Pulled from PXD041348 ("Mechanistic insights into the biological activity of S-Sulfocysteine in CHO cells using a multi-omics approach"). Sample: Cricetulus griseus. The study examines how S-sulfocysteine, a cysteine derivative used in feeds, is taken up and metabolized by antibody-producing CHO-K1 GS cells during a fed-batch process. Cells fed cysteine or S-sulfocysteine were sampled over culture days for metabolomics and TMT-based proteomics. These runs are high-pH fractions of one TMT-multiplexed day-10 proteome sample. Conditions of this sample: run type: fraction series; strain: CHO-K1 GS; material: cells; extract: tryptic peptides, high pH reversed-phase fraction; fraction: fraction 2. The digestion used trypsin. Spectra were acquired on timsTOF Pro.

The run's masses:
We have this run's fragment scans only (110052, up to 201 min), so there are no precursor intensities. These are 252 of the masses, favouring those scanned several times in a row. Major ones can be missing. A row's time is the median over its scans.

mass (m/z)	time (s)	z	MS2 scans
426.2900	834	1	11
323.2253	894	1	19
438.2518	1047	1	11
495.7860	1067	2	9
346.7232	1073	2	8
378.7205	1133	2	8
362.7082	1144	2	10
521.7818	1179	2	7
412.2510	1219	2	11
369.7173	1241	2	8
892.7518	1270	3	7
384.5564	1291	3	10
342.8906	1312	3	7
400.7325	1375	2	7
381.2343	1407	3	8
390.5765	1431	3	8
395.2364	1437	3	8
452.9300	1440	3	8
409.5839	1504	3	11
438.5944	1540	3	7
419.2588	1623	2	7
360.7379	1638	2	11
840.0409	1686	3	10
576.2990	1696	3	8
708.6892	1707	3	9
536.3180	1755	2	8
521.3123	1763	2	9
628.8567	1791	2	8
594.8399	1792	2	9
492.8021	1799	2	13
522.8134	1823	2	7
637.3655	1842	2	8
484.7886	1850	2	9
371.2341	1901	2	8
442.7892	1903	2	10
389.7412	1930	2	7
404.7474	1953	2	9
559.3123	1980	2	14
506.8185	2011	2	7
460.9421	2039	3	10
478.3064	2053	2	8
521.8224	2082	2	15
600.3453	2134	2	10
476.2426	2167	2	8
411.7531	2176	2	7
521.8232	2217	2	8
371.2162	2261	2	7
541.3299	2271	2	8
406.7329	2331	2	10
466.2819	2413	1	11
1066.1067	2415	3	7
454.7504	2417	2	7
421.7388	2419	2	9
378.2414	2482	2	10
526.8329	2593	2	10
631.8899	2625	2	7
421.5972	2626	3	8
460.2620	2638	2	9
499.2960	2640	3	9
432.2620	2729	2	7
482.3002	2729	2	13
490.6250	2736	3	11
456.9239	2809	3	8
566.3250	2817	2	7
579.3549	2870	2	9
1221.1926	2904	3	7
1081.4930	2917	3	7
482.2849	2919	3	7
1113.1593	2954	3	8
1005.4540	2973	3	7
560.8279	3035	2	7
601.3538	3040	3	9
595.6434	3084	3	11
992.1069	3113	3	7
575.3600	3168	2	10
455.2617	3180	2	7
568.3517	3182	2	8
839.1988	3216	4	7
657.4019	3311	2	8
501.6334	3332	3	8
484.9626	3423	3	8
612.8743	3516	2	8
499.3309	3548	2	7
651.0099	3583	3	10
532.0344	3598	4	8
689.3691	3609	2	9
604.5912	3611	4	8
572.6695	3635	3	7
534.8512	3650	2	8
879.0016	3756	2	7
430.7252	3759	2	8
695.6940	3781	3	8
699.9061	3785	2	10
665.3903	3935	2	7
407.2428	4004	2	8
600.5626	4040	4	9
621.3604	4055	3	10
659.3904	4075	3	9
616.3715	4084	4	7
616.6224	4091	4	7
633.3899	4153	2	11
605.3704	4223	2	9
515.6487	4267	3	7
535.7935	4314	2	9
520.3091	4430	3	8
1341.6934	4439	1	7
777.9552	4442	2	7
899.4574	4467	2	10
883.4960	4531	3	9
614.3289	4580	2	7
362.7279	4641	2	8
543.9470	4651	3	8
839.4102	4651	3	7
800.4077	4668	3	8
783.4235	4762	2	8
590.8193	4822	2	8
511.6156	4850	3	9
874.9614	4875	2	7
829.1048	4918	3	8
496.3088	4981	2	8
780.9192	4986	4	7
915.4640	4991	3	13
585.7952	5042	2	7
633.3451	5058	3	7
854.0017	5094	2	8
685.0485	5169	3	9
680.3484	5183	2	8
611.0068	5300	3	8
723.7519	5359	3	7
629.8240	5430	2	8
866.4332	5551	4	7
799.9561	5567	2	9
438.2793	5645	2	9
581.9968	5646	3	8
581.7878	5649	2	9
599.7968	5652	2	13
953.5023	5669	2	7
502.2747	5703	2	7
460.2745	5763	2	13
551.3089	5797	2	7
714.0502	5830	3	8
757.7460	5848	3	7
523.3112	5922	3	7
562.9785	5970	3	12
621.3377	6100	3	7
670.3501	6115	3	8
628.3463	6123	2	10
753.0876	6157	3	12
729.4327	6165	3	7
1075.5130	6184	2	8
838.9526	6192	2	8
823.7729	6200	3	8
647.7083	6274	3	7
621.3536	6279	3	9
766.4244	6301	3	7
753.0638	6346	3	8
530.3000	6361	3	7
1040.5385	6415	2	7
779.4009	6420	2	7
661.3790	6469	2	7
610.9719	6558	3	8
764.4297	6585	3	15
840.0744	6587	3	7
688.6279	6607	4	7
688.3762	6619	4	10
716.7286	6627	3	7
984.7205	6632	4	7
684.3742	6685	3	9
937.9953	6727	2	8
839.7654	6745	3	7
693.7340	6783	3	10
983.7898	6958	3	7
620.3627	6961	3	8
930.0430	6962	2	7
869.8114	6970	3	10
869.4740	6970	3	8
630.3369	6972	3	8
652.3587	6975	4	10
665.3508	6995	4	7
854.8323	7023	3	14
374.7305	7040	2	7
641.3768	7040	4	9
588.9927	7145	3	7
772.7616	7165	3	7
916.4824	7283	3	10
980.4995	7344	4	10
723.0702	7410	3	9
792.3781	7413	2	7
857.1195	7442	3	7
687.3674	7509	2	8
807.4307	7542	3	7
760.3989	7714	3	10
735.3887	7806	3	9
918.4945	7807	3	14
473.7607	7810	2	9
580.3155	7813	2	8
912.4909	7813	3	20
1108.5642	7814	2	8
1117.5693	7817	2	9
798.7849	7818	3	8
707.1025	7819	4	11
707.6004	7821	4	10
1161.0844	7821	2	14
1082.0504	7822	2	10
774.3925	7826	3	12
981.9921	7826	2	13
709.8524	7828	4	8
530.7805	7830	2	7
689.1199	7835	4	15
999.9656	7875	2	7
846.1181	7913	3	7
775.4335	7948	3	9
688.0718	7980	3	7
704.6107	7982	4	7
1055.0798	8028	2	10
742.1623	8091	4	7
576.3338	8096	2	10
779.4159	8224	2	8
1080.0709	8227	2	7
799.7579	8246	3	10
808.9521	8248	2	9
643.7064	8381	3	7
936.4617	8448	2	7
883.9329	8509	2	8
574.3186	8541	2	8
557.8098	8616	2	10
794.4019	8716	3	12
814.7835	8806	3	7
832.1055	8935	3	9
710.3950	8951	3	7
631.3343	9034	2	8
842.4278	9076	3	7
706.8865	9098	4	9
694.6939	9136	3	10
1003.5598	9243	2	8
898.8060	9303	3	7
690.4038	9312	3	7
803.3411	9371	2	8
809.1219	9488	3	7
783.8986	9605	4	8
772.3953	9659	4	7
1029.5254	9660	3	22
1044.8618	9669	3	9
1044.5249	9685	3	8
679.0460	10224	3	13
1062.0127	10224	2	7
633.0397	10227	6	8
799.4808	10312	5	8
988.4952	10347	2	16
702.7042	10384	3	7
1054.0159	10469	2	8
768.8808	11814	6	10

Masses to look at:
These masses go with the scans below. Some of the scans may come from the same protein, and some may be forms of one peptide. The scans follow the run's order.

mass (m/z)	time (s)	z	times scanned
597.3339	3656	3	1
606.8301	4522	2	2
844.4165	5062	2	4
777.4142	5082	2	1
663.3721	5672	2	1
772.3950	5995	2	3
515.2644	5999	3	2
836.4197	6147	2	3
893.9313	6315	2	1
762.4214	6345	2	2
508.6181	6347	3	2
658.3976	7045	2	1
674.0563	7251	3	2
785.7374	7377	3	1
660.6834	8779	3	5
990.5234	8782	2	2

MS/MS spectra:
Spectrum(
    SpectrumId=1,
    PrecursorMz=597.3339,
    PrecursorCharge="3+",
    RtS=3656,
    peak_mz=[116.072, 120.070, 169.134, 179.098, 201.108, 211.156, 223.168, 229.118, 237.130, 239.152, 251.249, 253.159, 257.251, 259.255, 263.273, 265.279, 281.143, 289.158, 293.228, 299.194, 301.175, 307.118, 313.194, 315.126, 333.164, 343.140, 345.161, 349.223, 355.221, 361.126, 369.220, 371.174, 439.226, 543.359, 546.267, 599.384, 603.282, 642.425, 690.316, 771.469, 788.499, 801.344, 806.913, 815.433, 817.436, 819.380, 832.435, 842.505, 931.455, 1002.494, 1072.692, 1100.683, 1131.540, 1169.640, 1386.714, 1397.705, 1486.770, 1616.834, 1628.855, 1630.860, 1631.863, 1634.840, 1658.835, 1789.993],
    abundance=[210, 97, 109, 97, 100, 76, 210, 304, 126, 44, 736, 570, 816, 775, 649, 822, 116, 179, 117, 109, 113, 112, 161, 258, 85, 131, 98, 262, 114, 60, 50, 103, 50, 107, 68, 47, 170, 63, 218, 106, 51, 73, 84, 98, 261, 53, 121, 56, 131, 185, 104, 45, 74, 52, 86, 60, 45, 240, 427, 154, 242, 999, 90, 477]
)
Explained peaks:
- y5, 546.267
- y6, 603.282
- y7, 690.316
- y9, 931.455
- y10, 1002.494
- y11, 1131.540
- y13, 1386.714
- b4, 788.499
- b7, 1100.683
- y8-17, 801.344
- b2-17, 543.359
- b3-17, 642.425
- b4-17, 771.469
- b5-17, 842.505
- prec, 1789.993
Top hit: (tmtpro)-VRVEALQSGGGQER
Estimated confidence: 90%

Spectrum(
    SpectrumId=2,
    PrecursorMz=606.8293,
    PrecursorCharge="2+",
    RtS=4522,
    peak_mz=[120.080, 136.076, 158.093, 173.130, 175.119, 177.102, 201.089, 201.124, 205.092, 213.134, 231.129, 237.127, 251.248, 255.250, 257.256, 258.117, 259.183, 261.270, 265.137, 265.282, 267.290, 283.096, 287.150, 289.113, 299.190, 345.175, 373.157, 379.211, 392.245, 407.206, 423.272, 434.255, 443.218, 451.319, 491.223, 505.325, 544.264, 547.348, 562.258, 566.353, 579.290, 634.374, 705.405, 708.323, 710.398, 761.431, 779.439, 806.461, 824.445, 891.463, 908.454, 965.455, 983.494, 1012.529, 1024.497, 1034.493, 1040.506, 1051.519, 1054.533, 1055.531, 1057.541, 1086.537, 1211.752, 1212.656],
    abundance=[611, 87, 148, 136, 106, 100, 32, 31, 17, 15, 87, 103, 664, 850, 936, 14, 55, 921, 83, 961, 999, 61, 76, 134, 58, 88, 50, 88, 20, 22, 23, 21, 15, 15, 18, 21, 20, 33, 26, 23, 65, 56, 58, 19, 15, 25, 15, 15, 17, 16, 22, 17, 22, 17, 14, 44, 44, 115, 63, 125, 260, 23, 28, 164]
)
Explained peaks:
- y1, 175.119
- y3, 379.211
- y5, 579.290
- y6, 708.323
- b1, 392.245
- b2, 505.325
- b3, 634.374
- b4, 705.405
- b6, 891.463
- y1-17, 158.093
- y4-17, 491.223
- y5-17, 562.258
- prec, 1212.656
- imm. F, 120.080
Top hit: (tmtpro)-SLEAEGFR
Estimated confidence: 90%

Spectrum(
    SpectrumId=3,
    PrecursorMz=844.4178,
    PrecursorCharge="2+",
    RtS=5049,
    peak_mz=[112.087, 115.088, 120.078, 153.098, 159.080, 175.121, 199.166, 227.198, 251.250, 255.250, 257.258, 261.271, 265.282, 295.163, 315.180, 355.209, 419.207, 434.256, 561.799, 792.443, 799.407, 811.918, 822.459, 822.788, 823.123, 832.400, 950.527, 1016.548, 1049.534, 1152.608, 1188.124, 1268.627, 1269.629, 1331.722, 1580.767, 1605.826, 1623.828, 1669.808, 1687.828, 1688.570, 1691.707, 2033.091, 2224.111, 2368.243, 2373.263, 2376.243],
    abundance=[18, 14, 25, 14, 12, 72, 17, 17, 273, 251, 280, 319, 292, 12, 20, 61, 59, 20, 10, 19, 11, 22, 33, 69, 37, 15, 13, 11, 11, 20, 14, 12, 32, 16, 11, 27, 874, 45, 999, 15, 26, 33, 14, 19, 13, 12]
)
Explained peaks:
- y1, 175.121
- y3, 419.207
- b5, 792.443
- b10, 1269.629
- y3-64, 355.209
- y8-64, 832.400
- prec, 1687.828
- imm. R-17, 112.087
Top hit: (tmtpro)-GTITDASGFDPM(ox)R
Estimated confidence: 90%

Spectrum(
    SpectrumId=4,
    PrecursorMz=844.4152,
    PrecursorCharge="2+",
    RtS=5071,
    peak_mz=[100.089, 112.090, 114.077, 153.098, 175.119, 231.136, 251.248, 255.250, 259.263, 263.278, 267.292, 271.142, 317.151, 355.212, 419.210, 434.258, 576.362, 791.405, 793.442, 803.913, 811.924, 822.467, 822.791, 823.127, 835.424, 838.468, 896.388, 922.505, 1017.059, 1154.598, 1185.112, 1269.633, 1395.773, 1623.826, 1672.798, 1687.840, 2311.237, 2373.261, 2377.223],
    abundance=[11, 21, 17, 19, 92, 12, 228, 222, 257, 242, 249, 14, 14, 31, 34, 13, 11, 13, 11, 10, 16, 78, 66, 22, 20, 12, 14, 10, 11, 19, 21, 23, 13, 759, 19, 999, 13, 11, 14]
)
The same precursor as scan 3 and at about the same time. The peaks in common include that scan's b10, y1 and y3.
Explained peaks:
- y1, 175.119
- y3, 419.210
- y8, 896.388
- b3, 576.362
- b9, 1154.598
- b10, 1269.633
- prec-18^2, 835.424
Top hit: (tmtpro)-GTITDASGFDPM(ox)R
Estimated confidence: 90%

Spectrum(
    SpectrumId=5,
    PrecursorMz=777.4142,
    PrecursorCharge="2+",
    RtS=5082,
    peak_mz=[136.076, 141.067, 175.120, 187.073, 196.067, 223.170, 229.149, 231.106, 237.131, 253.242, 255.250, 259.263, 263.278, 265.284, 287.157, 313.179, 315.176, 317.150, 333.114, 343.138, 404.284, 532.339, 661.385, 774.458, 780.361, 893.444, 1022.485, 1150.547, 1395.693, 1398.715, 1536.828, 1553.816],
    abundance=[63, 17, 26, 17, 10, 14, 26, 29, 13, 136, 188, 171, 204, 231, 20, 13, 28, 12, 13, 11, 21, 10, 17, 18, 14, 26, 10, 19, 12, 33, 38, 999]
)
Explained peaks:
- y1, 175.120
- y7, 780.361
- y8, 893.444
- y9, 1022.485
- y10, 1150.547
- b1, 404.284
- b2, 532.339
- b3, 661.385
- b4, 774.458
- prec, 1553.816
- imm. Y, 136.076
Top hit: (tmtpro)-VQELYAAGENR
Estimated confidence: 90%

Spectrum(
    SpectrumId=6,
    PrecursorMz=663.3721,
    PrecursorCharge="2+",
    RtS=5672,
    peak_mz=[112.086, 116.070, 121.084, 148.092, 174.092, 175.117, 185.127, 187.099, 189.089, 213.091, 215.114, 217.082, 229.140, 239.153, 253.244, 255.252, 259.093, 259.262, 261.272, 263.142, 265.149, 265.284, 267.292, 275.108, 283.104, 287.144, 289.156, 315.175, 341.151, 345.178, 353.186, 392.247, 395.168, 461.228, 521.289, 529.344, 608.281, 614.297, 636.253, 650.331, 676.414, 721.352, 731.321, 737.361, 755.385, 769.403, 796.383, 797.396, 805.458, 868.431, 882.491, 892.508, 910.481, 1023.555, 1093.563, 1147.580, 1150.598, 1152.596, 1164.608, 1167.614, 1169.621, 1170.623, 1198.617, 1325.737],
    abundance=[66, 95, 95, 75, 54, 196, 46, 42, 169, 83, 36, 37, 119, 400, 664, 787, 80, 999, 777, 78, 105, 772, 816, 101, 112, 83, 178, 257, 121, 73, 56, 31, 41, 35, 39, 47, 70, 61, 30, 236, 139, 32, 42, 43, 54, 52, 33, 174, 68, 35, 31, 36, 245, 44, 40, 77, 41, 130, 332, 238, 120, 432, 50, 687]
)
Explained peaks:
- y1, 175.117
- y5, 529.344
- y6, 676.414
- y7, 805.458
- b1, 392.247
- b2, 521.289
- b3, 650.331
- b4, 797.396
- b5, 910.481
- b6, 1023.555
- y2-17, 215.114
- a4, 769.403
- a5, 882.491
- prec, 1325.737
- imm. R-17, 112.086
Top hit: (tmtpro)-SEEFLIAGR
Estimated confidence: 90%

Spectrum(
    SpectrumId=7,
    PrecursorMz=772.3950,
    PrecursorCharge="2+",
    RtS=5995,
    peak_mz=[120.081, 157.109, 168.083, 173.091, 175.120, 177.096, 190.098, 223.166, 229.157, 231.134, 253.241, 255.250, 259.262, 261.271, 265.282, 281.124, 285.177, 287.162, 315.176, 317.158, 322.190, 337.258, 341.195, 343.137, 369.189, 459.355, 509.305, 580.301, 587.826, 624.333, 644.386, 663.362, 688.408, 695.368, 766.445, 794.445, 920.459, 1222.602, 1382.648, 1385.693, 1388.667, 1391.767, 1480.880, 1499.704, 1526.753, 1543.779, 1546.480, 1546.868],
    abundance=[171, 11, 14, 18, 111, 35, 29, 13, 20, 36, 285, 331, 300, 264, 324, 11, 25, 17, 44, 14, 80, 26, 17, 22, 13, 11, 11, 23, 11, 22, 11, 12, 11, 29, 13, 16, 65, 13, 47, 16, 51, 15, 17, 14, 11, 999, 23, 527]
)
Explained peaks:
- y1, 175.120
- y2, 322.190
- y9, 920.459
- b2, 509.305
- b3, 624.333
- b4, 695.368
- b5, 794.445
- b10, 1222.602
- y1-18, 157.109
- a5, 766.445
- prec, 1543.779
- imm. F, 120.081
Top hit: (tmtpro)-GFDAVGNAADFR
Estimated confidence: 90%

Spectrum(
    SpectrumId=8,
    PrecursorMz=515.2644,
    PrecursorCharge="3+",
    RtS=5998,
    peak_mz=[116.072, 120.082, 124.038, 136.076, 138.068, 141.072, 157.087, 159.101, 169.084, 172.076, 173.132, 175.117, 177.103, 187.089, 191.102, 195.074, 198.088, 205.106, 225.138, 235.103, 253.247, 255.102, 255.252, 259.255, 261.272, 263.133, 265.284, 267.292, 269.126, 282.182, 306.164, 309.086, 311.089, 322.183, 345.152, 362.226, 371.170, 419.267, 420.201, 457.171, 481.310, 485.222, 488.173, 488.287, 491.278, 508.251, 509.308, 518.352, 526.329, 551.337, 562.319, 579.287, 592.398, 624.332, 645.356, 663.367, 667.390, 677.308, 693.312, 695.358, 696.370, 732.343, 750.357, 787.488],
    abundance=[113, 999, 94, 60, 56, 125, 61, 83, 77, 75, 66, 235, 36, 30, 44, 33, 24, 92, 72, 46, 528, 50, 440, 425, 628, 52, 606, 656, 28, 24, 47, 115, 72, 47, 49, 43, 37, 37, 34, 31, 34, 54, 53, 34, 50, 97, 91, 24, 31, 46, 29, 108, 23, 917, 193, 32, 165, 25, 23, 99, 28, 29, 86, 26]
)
Same neutral mass as scan 7, in a different charge state and at about the same time. Shared peaks include scan 7's b2, b3, b4, y1 and y2.
Explained peaks:
- y1, 175.117
- y2, 322.183
- y4, 508.251
- y5, 579.287
- y7, 750.357
- b2, 509.308
- b3, 624.332
- b4, 695.358
- y7-18, 732.343
- a2, 481.310
- imm. F, 120.082
Top hit: (tmtpro)-GFDAVGNAADFR
Estimated confidence: 98%

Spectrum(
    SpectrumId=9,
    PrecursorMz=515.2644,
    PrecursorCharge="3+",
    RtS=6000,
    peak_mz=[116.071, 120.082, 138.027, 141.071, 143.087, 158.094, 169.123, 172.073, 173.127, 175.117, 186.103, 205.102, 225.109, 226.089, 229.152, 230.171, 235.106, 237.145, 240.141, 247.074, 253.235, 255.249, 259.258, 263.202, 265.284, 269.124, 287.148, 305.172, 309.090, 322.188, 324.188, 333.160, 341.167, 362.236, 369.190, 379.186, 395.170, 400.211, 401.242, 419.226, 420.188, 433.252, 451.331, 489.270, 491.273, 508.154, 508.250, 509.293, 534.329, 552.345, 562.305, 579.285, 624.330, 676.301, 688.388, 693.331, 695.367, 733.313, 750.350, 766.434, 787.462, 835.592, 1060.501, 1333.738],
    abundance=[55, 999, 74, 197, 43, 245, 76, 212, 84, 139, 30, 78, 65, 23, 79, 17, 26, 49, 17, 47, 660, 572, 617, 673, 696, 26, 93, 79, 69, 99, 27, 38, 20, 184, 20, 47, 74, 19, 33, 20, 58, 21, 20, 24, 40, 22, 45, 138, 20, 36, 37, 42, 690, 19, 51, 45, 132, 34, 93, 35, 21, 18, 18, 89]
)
Same precursor as scan 8 and at about the same time. Recurring here: scan 8's b3, b4, y1, y2, y4, y5 and y7.
Explained peaks:
- y1, 175.117
- y2, 322.188
- y4, 508.250
- y5, 579.285
- y6, 693.331
- y7, 750.350
- b1, 362.236
- b3, 624.330
- b4, 695.367
- y1-17, 158.094
- y3-17, 420.188
- y6-17, 676.301
- imm. F, 120.082
Top hit: (tmtpro)-GFDAVGNAADFR
Estimated confidence: 99%

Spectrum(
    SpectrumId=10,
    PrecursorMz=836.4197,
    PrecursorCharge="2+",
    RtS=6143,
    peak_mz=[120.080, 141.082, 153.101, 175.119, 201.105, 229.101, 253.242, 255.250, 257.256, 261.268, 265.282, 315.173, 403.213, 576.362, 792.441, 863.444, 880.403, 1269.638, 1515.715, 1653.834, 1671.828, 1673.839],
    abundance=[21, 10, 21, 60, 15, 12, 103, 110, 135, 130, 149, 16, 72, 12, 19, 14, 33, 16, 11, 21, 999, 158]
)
Against scan 4, this peptide measures about 15.99 Da lighter. Shared peaks include that scan's b3, b10 and y1. Shifted by that mass: that scan's y3 to 403.213, y8 to 880.403.
Explained peaks:
- y1, 175.119
- y3, 403.213
- y8, 880.403
- b3, 576.362
- b5, 792.441
- b10, 1269.638
- prec, 1671.828
- imm. F, 120.080
Top hit: (tmtpro)-GTITDASGFDPMR
Estimated confidence: 90%

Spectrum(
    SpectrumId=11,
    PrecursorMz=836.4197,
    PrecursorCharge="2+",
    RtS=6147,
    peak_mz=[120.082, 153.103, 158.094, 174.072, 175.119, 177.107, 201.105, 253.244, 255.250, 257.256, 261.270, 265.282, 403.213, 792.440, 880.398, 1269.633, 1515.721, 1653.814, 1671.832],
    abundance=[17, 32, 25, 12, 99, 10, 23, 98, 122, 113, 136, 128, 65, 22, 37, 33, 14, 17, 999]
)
Same precursor as scan 10 and at about the same time. Recurring here: that scan's b5, b10, y1, y3 and y8.
Explained peaks:
- y1, 175.119
- y3, 403.213
- y8, 880.398
- b5, 792.440
- b10, 1269.633
- y1-17, 158.094
- prec, 1671.832
- imm. F, 120.082
Top hit: (tmtpro)-GTITDASGFDPMR
Estimated confidence: 90%

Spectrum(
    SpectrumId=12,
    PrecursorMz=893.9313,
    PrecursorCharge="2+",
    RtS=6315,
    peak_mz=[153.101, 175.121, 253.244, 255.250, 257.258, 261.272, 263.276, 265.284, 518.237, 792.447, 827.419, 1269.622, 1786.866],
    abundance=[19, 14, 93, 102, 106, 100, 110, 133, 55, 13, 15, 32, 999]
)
Against scan 10, this peptide measures about 115.02 Da heavier. Recurring here: scan 10's b5 and b10. Shifted by that mass: scan 10's y3 to 518.237 (y4 here).
Explained peaks:
- y4, 518.237
- b5, 792.447
- b10, 1269.622
- b13^2, 827.419
- prec, 1786.866
Top hit: (tmtpro)-GTITDASGFDPMRD
Estimated confidence: 60%

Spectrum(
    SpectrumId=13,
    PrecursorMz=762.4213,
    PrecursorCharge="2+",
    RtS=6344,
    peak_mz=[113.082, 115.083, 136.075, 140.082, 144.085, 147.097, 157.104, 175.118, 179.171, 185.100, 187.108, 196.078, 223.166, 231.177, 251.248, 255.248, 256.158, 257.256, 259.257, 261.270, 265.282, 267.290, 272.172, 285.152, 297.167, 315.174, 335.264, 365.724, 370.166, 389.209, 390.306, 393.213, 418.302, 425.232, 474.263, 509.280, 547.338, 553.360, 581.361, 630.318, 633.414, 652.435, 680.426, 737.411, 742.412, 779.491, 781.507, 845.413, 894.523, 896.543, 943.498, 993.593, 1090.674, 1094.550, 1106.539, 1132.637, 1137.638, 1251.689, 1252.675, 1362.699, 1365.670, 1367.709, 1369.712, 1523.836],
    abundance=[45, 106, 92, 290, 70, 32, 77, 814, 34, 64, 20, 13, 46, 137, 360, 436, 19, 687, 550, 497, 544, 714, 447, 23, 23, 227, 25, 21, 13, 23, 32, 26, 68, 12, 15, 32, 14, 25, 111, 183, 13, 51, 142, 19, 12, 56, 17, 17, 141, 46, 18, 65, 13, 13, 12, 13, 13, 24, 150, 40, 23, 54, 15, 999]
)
Explained peaks:
- y1, 175.118
- y2, 272.172
- y6, 630.318
- y9, 943.498
- y10, 1106.539
- b1, 418.302
- b2, 581.361
- b3, 680.426
- b4, 779.491
- b5, 894.523
- b6, 993.593
- b8, 1137.638
- b9, 1252.675
- y3-17, 370.166
- a1, 390.306
- a2, 553.360
- a3, 652.435
- prec, 1523.836
- imm. Y, 136.075
Top hit: (tmtpro)-LYVVDVGSDPR
Estimated confidence: 99%

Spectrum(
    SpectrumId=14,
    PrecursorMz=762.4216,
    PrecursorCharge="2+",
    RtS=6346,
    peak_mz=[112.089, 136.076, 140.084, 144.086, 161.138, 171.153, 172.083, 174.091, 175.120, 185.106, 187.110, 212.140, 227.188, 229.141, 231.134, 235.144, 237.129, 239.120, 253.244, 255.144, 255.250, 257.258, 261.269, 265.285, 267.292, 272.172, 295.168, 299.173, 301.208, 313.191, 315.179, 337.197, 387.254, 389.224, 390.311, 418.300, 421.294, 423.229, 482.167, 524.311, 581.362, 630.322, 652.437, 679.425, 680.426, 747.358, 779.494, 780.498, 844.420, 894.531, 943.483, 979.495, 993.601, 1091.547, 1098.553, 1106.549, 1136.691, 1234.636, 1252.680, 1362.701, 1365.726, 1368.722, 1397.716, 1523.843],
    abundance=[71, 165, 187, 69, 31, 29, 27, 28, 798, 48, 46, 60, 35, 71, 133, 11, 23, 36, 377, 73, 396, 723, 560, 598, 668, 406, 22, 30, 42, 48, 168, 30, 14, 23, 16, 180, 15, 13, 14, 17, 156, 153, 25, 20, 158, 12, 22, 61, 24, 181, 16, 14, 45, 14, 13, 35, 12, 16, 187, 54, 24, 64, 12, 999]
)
The same precursor as scan 13 and at about the same time. The peaks in common include that scan's b5, b6, b9, y1, y2, y6, y9 and y10.
Explained peaks:
- y1, 175.120
- y2, 272.172
- y6, 630.322
- y8, 844.420
- y9, 943.483
- y10, 1106.549
- b1, 418.300
- b2, 581.362
- b3, 680.426
- b4, 779.494
- b5, 894.531
- b6, 993.601
- b9, 1252.680
- y2-17, 255.144
- a1, 390.311
- a3, 652.437
- prec, 1523.843
- imm. Y, 136.076
Top hit: (tmtpro)-LYVVDVGSDPR
Estimated confidence: 99%

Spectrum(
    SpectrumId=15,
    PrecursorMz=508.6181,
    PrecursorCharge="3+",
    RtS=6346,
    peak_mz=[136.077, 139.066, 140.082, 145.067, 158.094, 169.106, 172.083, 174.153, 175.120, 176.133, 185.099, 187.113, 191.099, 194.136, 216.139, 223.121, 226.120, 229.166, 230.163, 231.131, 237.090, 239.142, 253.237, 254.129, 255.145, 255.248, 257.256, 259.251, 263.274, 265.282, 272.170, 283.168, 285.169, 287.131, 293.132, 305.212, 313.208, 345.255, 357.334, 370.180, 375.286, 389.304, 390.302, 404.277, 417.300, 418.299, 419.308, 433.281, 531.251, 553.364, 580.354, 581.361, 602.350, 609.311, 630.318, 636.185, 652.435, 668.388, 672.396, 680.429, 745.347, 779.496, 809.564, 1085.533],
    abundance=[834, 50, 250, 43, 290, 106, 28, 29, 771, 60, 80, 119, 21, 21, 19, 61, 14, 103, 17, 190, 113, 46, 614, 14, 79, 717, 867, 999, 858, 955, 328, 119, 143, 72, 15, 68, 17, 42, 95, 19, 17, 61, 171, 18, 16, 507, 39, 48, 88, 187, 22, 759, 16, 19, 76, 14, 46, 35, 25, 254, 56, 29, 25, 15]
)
The same neutral mass as scan 14, in a different charge state and at about the same time. Recurring here: that scan's b1, b2, b3, b4, y1, y2 and y6.
Explained peaks:
- y1, 175.120
- y2, 272.170
- y5, 531.251
- y6, 630.318
- y7, 745.347
- b1, 418.299
- b2, 581.361
- b3, 680.429
- b4, 779.496
- y1-17, 158.094
- y2-17, 255.145
- y3-18^2, 185.099
- a1, 390.302
- a2, 553.364
- a3, 652.435
- imm. Y, 136.077
- intact tag, 305.212
Top hit: (tmtpro)-LYVVDVGSDPR
Estimated confidence: 99%

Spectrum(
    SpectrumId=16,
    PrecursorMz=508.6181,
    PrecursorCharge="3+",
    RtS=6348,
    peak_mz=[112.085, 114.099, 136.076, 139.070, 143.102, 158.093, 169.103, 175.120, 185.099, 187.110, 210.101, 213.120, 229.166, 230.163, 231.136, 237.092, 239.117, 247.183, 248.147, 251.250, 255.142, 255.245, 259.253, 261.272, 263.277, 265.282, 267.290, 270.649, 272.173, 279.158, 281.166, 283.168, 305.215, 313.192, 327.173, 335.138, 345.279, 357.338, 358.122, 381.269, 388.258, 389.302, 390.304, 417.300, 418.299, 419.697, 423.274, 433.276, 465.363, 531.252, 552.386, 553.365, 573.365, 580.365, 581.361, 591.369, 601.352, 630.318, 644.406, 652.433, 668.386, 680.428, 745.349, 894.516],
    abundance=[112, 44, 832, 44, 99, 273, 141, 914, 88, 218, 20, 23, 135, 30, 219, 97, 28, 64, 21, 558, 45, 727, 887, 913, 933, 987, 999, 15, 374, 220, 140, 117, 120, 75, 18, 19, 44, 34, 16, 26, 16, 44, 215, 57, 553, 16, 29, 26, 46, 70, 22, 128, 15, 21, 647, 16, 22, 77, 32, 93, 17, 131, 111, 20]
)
Same precursor as scan 15 and at about the same time. Shared peaks include that scan's b1, b2, b3, y1, y2, y5, y6 and y7.
Explained peaks:
- y1, 175.120
- y2, 272.173
- y5, 531.252
- y6, 630.318
- y7, 745.349
- b1, 418.299
- b2, 581.361
- b3, 680.428
- b5, 894.516
- y1-17, 158.093
- y2-17, 255.142
- y3-18^2, 185.099
- a1, 390.304
- a2, 553.365
- a3, 652.433
- imm. Y, 136.076
- intact tag, 305.215
Top hit: (tmtpro)-LYVVDVGSDPR
Estimated confidence: 99%

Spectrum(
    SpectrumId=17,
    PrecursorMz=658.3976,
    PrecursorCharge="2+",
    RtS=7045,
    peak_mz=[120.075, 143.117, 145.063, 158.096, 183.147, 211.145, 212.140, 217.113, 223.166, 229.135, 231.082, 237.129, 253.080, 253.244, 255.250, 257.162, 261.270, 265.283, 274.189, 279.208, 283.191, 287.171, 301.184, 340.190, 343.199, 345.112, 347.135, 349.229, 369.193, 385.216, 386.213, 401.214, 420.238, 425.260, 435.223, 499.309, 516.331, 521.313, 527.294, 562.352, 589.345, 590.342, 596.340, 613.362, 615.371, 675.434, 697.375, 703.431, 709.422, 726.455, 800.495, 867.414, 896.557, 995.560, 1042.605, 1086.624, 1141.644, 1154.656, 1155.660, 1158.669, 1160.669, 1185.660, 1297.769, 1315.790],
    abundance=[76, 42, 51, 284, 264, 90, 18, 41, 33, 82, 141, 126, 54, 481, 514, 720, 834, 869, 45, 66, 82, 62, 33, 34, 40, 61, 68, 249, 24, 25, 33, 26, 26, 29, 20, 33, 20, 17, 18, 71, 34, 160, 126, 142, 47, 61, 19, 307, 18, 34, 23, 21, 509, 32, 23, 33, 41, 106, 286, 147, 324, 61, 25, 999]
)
Explained peaks:
- y2, 274.189
- y5, 613.362
- y6, 726.455
- y8, 896.557
- b1, 420.238
- b3, 590.342
- b4, 703.431
- b5, 800.495
- b7, 1042.605
- y2-17, 257.162
- y3-18, 385.216
- y5-17, 596.340
- y6-17, 709.422
- a3, 562.352
- a4, 675.434
- prec, 1315.790
Top hit: (tmtpro)-DGLIPLEVR
Estimated confidence: 98%

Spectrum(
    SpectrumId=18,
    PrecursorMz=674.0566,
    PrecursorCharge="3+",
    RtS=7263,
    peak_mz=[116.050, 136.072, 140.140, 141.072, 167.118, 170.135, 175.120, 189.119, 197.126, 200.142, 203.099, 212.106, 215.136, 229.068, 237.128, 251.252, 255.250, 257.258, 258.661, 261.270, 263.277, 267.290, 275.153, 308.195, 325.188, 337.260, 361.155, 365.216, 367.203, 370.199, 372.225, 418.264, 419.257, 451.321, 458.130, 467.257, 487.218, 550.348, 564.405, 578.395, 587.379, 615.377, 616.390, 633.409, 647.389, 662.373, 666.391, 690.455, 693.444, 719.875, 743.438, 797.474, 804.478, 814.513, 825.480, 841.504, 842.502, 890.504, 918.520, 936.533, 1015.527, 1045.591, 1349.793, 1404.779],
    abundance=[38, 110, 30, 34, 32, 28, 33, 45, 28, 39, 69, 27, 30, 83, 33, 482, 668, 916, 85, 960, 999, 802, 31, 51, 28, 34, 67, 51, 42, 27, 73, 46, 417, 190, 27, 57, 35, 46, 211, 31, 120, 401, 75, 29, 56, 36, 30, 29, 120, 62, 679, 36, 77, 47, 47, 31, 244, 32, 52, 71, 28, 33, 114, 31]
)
Explained peaks:
- y1, 451.321
- y2, 564.405
- y3, 693.444
- y5, 936.533
- b2, 419.257
- b4, 615.377
- b5, 743.438
- b6, 842.502
- y4-17, 804.478
- y5-18, 918.520
- b6-17, 825.480
- a6, 814.513
- int PVQ, 325.188
Top hit: (tmtpro)-GGPVQVLEDQELK(tmtpro)
Estimated confidence: 99%

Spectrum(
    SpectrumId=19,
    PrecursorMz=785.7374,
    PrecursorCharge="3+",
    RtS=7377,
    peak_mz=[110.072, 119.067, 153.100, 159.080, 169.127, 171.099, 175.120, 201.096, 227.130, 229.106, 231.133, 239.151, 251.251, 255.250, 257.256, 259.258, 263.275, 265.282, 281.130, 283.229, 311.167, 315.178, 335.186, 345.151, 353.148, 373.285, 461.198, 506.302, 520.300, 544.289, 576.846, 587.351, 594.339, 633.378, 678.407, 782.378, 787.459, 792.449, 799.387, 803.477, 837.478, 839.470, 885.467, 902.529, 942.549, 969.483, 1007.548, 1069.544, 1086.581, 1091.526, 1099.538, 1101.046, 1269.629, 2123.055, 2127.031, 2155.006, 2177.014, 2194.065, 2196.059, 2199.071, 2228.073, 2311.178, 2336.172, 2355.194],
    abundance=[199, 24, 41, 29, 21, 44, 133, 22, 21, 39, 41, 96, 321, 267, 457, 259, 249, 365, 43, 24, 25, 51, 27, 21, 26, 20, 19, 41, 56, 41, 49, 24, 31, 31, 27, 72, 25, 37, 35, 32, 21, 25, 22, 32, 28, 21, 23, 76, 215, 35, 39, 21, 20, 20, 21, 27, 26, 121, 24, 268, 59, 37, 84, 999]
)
Against scan 10, this peptide measures about 683.37 Da heavier. Shared peaks include scan 10's b5, b10 and y1. Shifted by that mass: scan 10's y3 to 1086.581 (y9 here).
Explained peaks:
- y1, 175.120
- y5, 587.351
- y9, 1086.581
- y14^2, 782.378
- b5, 792.449
- b8, 1007.548
- b10, 1269.629
- y9-17, 1069.544
- prec, 2355.194
Top hit: (tmtpro)-GTITDASGFDPMRDAEVLR
Estimated confidence: 90%

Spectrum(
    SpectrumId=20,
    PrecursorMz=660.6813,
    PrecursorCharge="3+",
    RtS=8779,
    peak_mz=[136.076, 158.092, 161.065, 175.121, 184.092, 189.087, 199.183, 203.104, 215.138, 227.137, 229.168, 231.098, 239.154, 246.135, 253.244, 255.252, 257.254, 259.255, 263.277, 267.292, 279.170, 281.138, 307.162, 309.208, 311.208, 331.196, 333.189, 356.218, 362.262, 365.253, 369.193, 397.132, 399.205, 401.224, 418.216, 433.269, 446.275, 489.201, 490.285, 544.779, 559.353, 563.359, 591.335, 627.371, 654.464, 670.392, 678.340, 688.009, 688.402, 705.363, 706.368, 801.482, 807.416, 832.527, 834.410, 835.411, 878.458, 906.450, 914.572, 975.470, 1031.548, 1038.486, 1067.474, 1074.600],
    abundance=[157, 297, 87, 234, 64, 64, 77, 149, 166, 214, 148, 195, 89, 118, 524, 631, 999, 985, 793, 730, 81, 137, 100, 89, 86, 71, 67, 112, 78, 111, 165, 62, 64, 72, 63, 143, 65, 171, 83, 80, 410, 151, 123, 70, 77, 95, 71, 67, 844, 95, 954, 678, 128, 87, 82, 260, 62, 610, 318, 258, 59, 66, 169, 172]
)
Explained peaks:
- y1, 175.121
- y3, 333.189
- y4, 446.275
- y5, 559.353
- y6, 688.402
- y7, 801.482
- y8, 914.572
- y9, 1074.600
- b2, 433.269
- b3, 490.285
- b4, 591.335
- b5, 706.368
- b6, 835.411
- b7, 906.450
- y1-17, 158.092
- y6-18, 670.392
- a6, 807.416
- a7, 878.458
- int LIE, 356.218
Top hit: (tmtpro)-GAGTDEAC(cam)LIEILASR
Estimated confidence: 99%

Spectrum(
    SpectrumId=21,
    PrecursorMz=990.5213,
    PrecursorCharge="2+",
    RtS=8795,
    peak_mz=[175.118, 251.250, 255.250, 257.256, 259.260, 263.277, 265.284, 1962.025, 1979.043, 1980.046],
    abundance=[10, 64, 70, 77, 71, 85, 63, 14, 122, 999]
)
Explained peaks:
- y1, 175.118
- prec, 1980.046
Top hit: (tmtpro)-GAGTDEAC(cam)LIEILASR
Estimated confidence: 60%

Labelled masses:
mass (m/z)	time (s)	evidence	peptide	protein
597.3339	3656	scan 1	(tmtpro)-VRVEALQSGGGQER	Nfs1
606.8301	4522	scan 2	(tmtpro)-SLEAEGFR	Nfs1
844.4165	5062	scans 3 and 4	(tmtpro)-GTITDASGFDPM(ox)R	Anxa11
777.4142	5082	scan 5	(tmtpro)-VQELYAAGENR	Anxa11
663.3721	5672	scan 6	(tmtpro)-SEEFLIAGR	Timp1
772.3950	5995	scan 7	(tmtpro)-GFDAVGNAADFR	Timp1
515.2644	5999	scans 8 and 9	(tmtpro)-GFDAVGNAADFR	Timp1
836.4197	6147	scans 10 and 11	(tmtpro)-GTITDASGFDPMR	Anxa11
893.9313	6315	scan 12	(tmtpro)-GTITDASGFDPMRD (uncertain)	Anxa11, if the peptide is right
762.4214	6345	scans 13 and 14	(tmtpro)-LYVVDVGSDPR	Methanethiol oxidase (A0A2Z6L8N0)
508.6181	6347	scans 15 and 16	(tmtpro)-LYVVDVGSDPR	Methanethiol oxidase (A0A2Z6L8N0)
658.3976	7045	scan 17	(tmtpro)-DGLIPLEVR	Methanethiol oxidase (A0A2Z6L8N0)
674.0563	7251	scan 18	(tmtpro)-GGPVQVLEDQELK(tmtpro)	Methanethiol oxidase (A0A2Z6L8N0)
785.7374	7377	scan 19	(tmtpro)-GTITDASGFDPMRDAEVLR	Anxa11
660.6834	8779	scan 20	(tmtpro)-GAGTDEAC(cam)LIEILASR	Anxa11
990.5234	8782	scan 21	(tmtpro)-GAGTDEAC(cam)LIEILASR (uncertain)	Anxa11, if the peptide is right

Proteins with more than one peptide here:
- Scans 1 and 2: 2 peptides of Cysteine desulfurase (Nfs1, A0A8C2LAY9). These scans cover residues 164-171 and 275-288 of its 456 residues.
- Scans 3, 4, 5, 10, 11, 19 and 20: 4 peptides of Annexin (Anxa11, G3HHA9). These scans cover residues 190-208, 285-300 and 359-369 of its 503 residues. Scans 12 and 21 may belong here too.
- Scans 6, 7, 8 and 9: 2 peptides of Metalloproteinase inhibitor 1 (Timp1, G3IBH0). These scans cover residues 70-81 and 102-110 of its 203 residues.
- Scans 13, 14, 15, 16, 17 and 18: 3 peptides of Methanethiol oxidase (H671_1g1427, A0A2Z6L8N0). These scans cover residues 167-177, 350-358 and 462-474 of its 576 residues.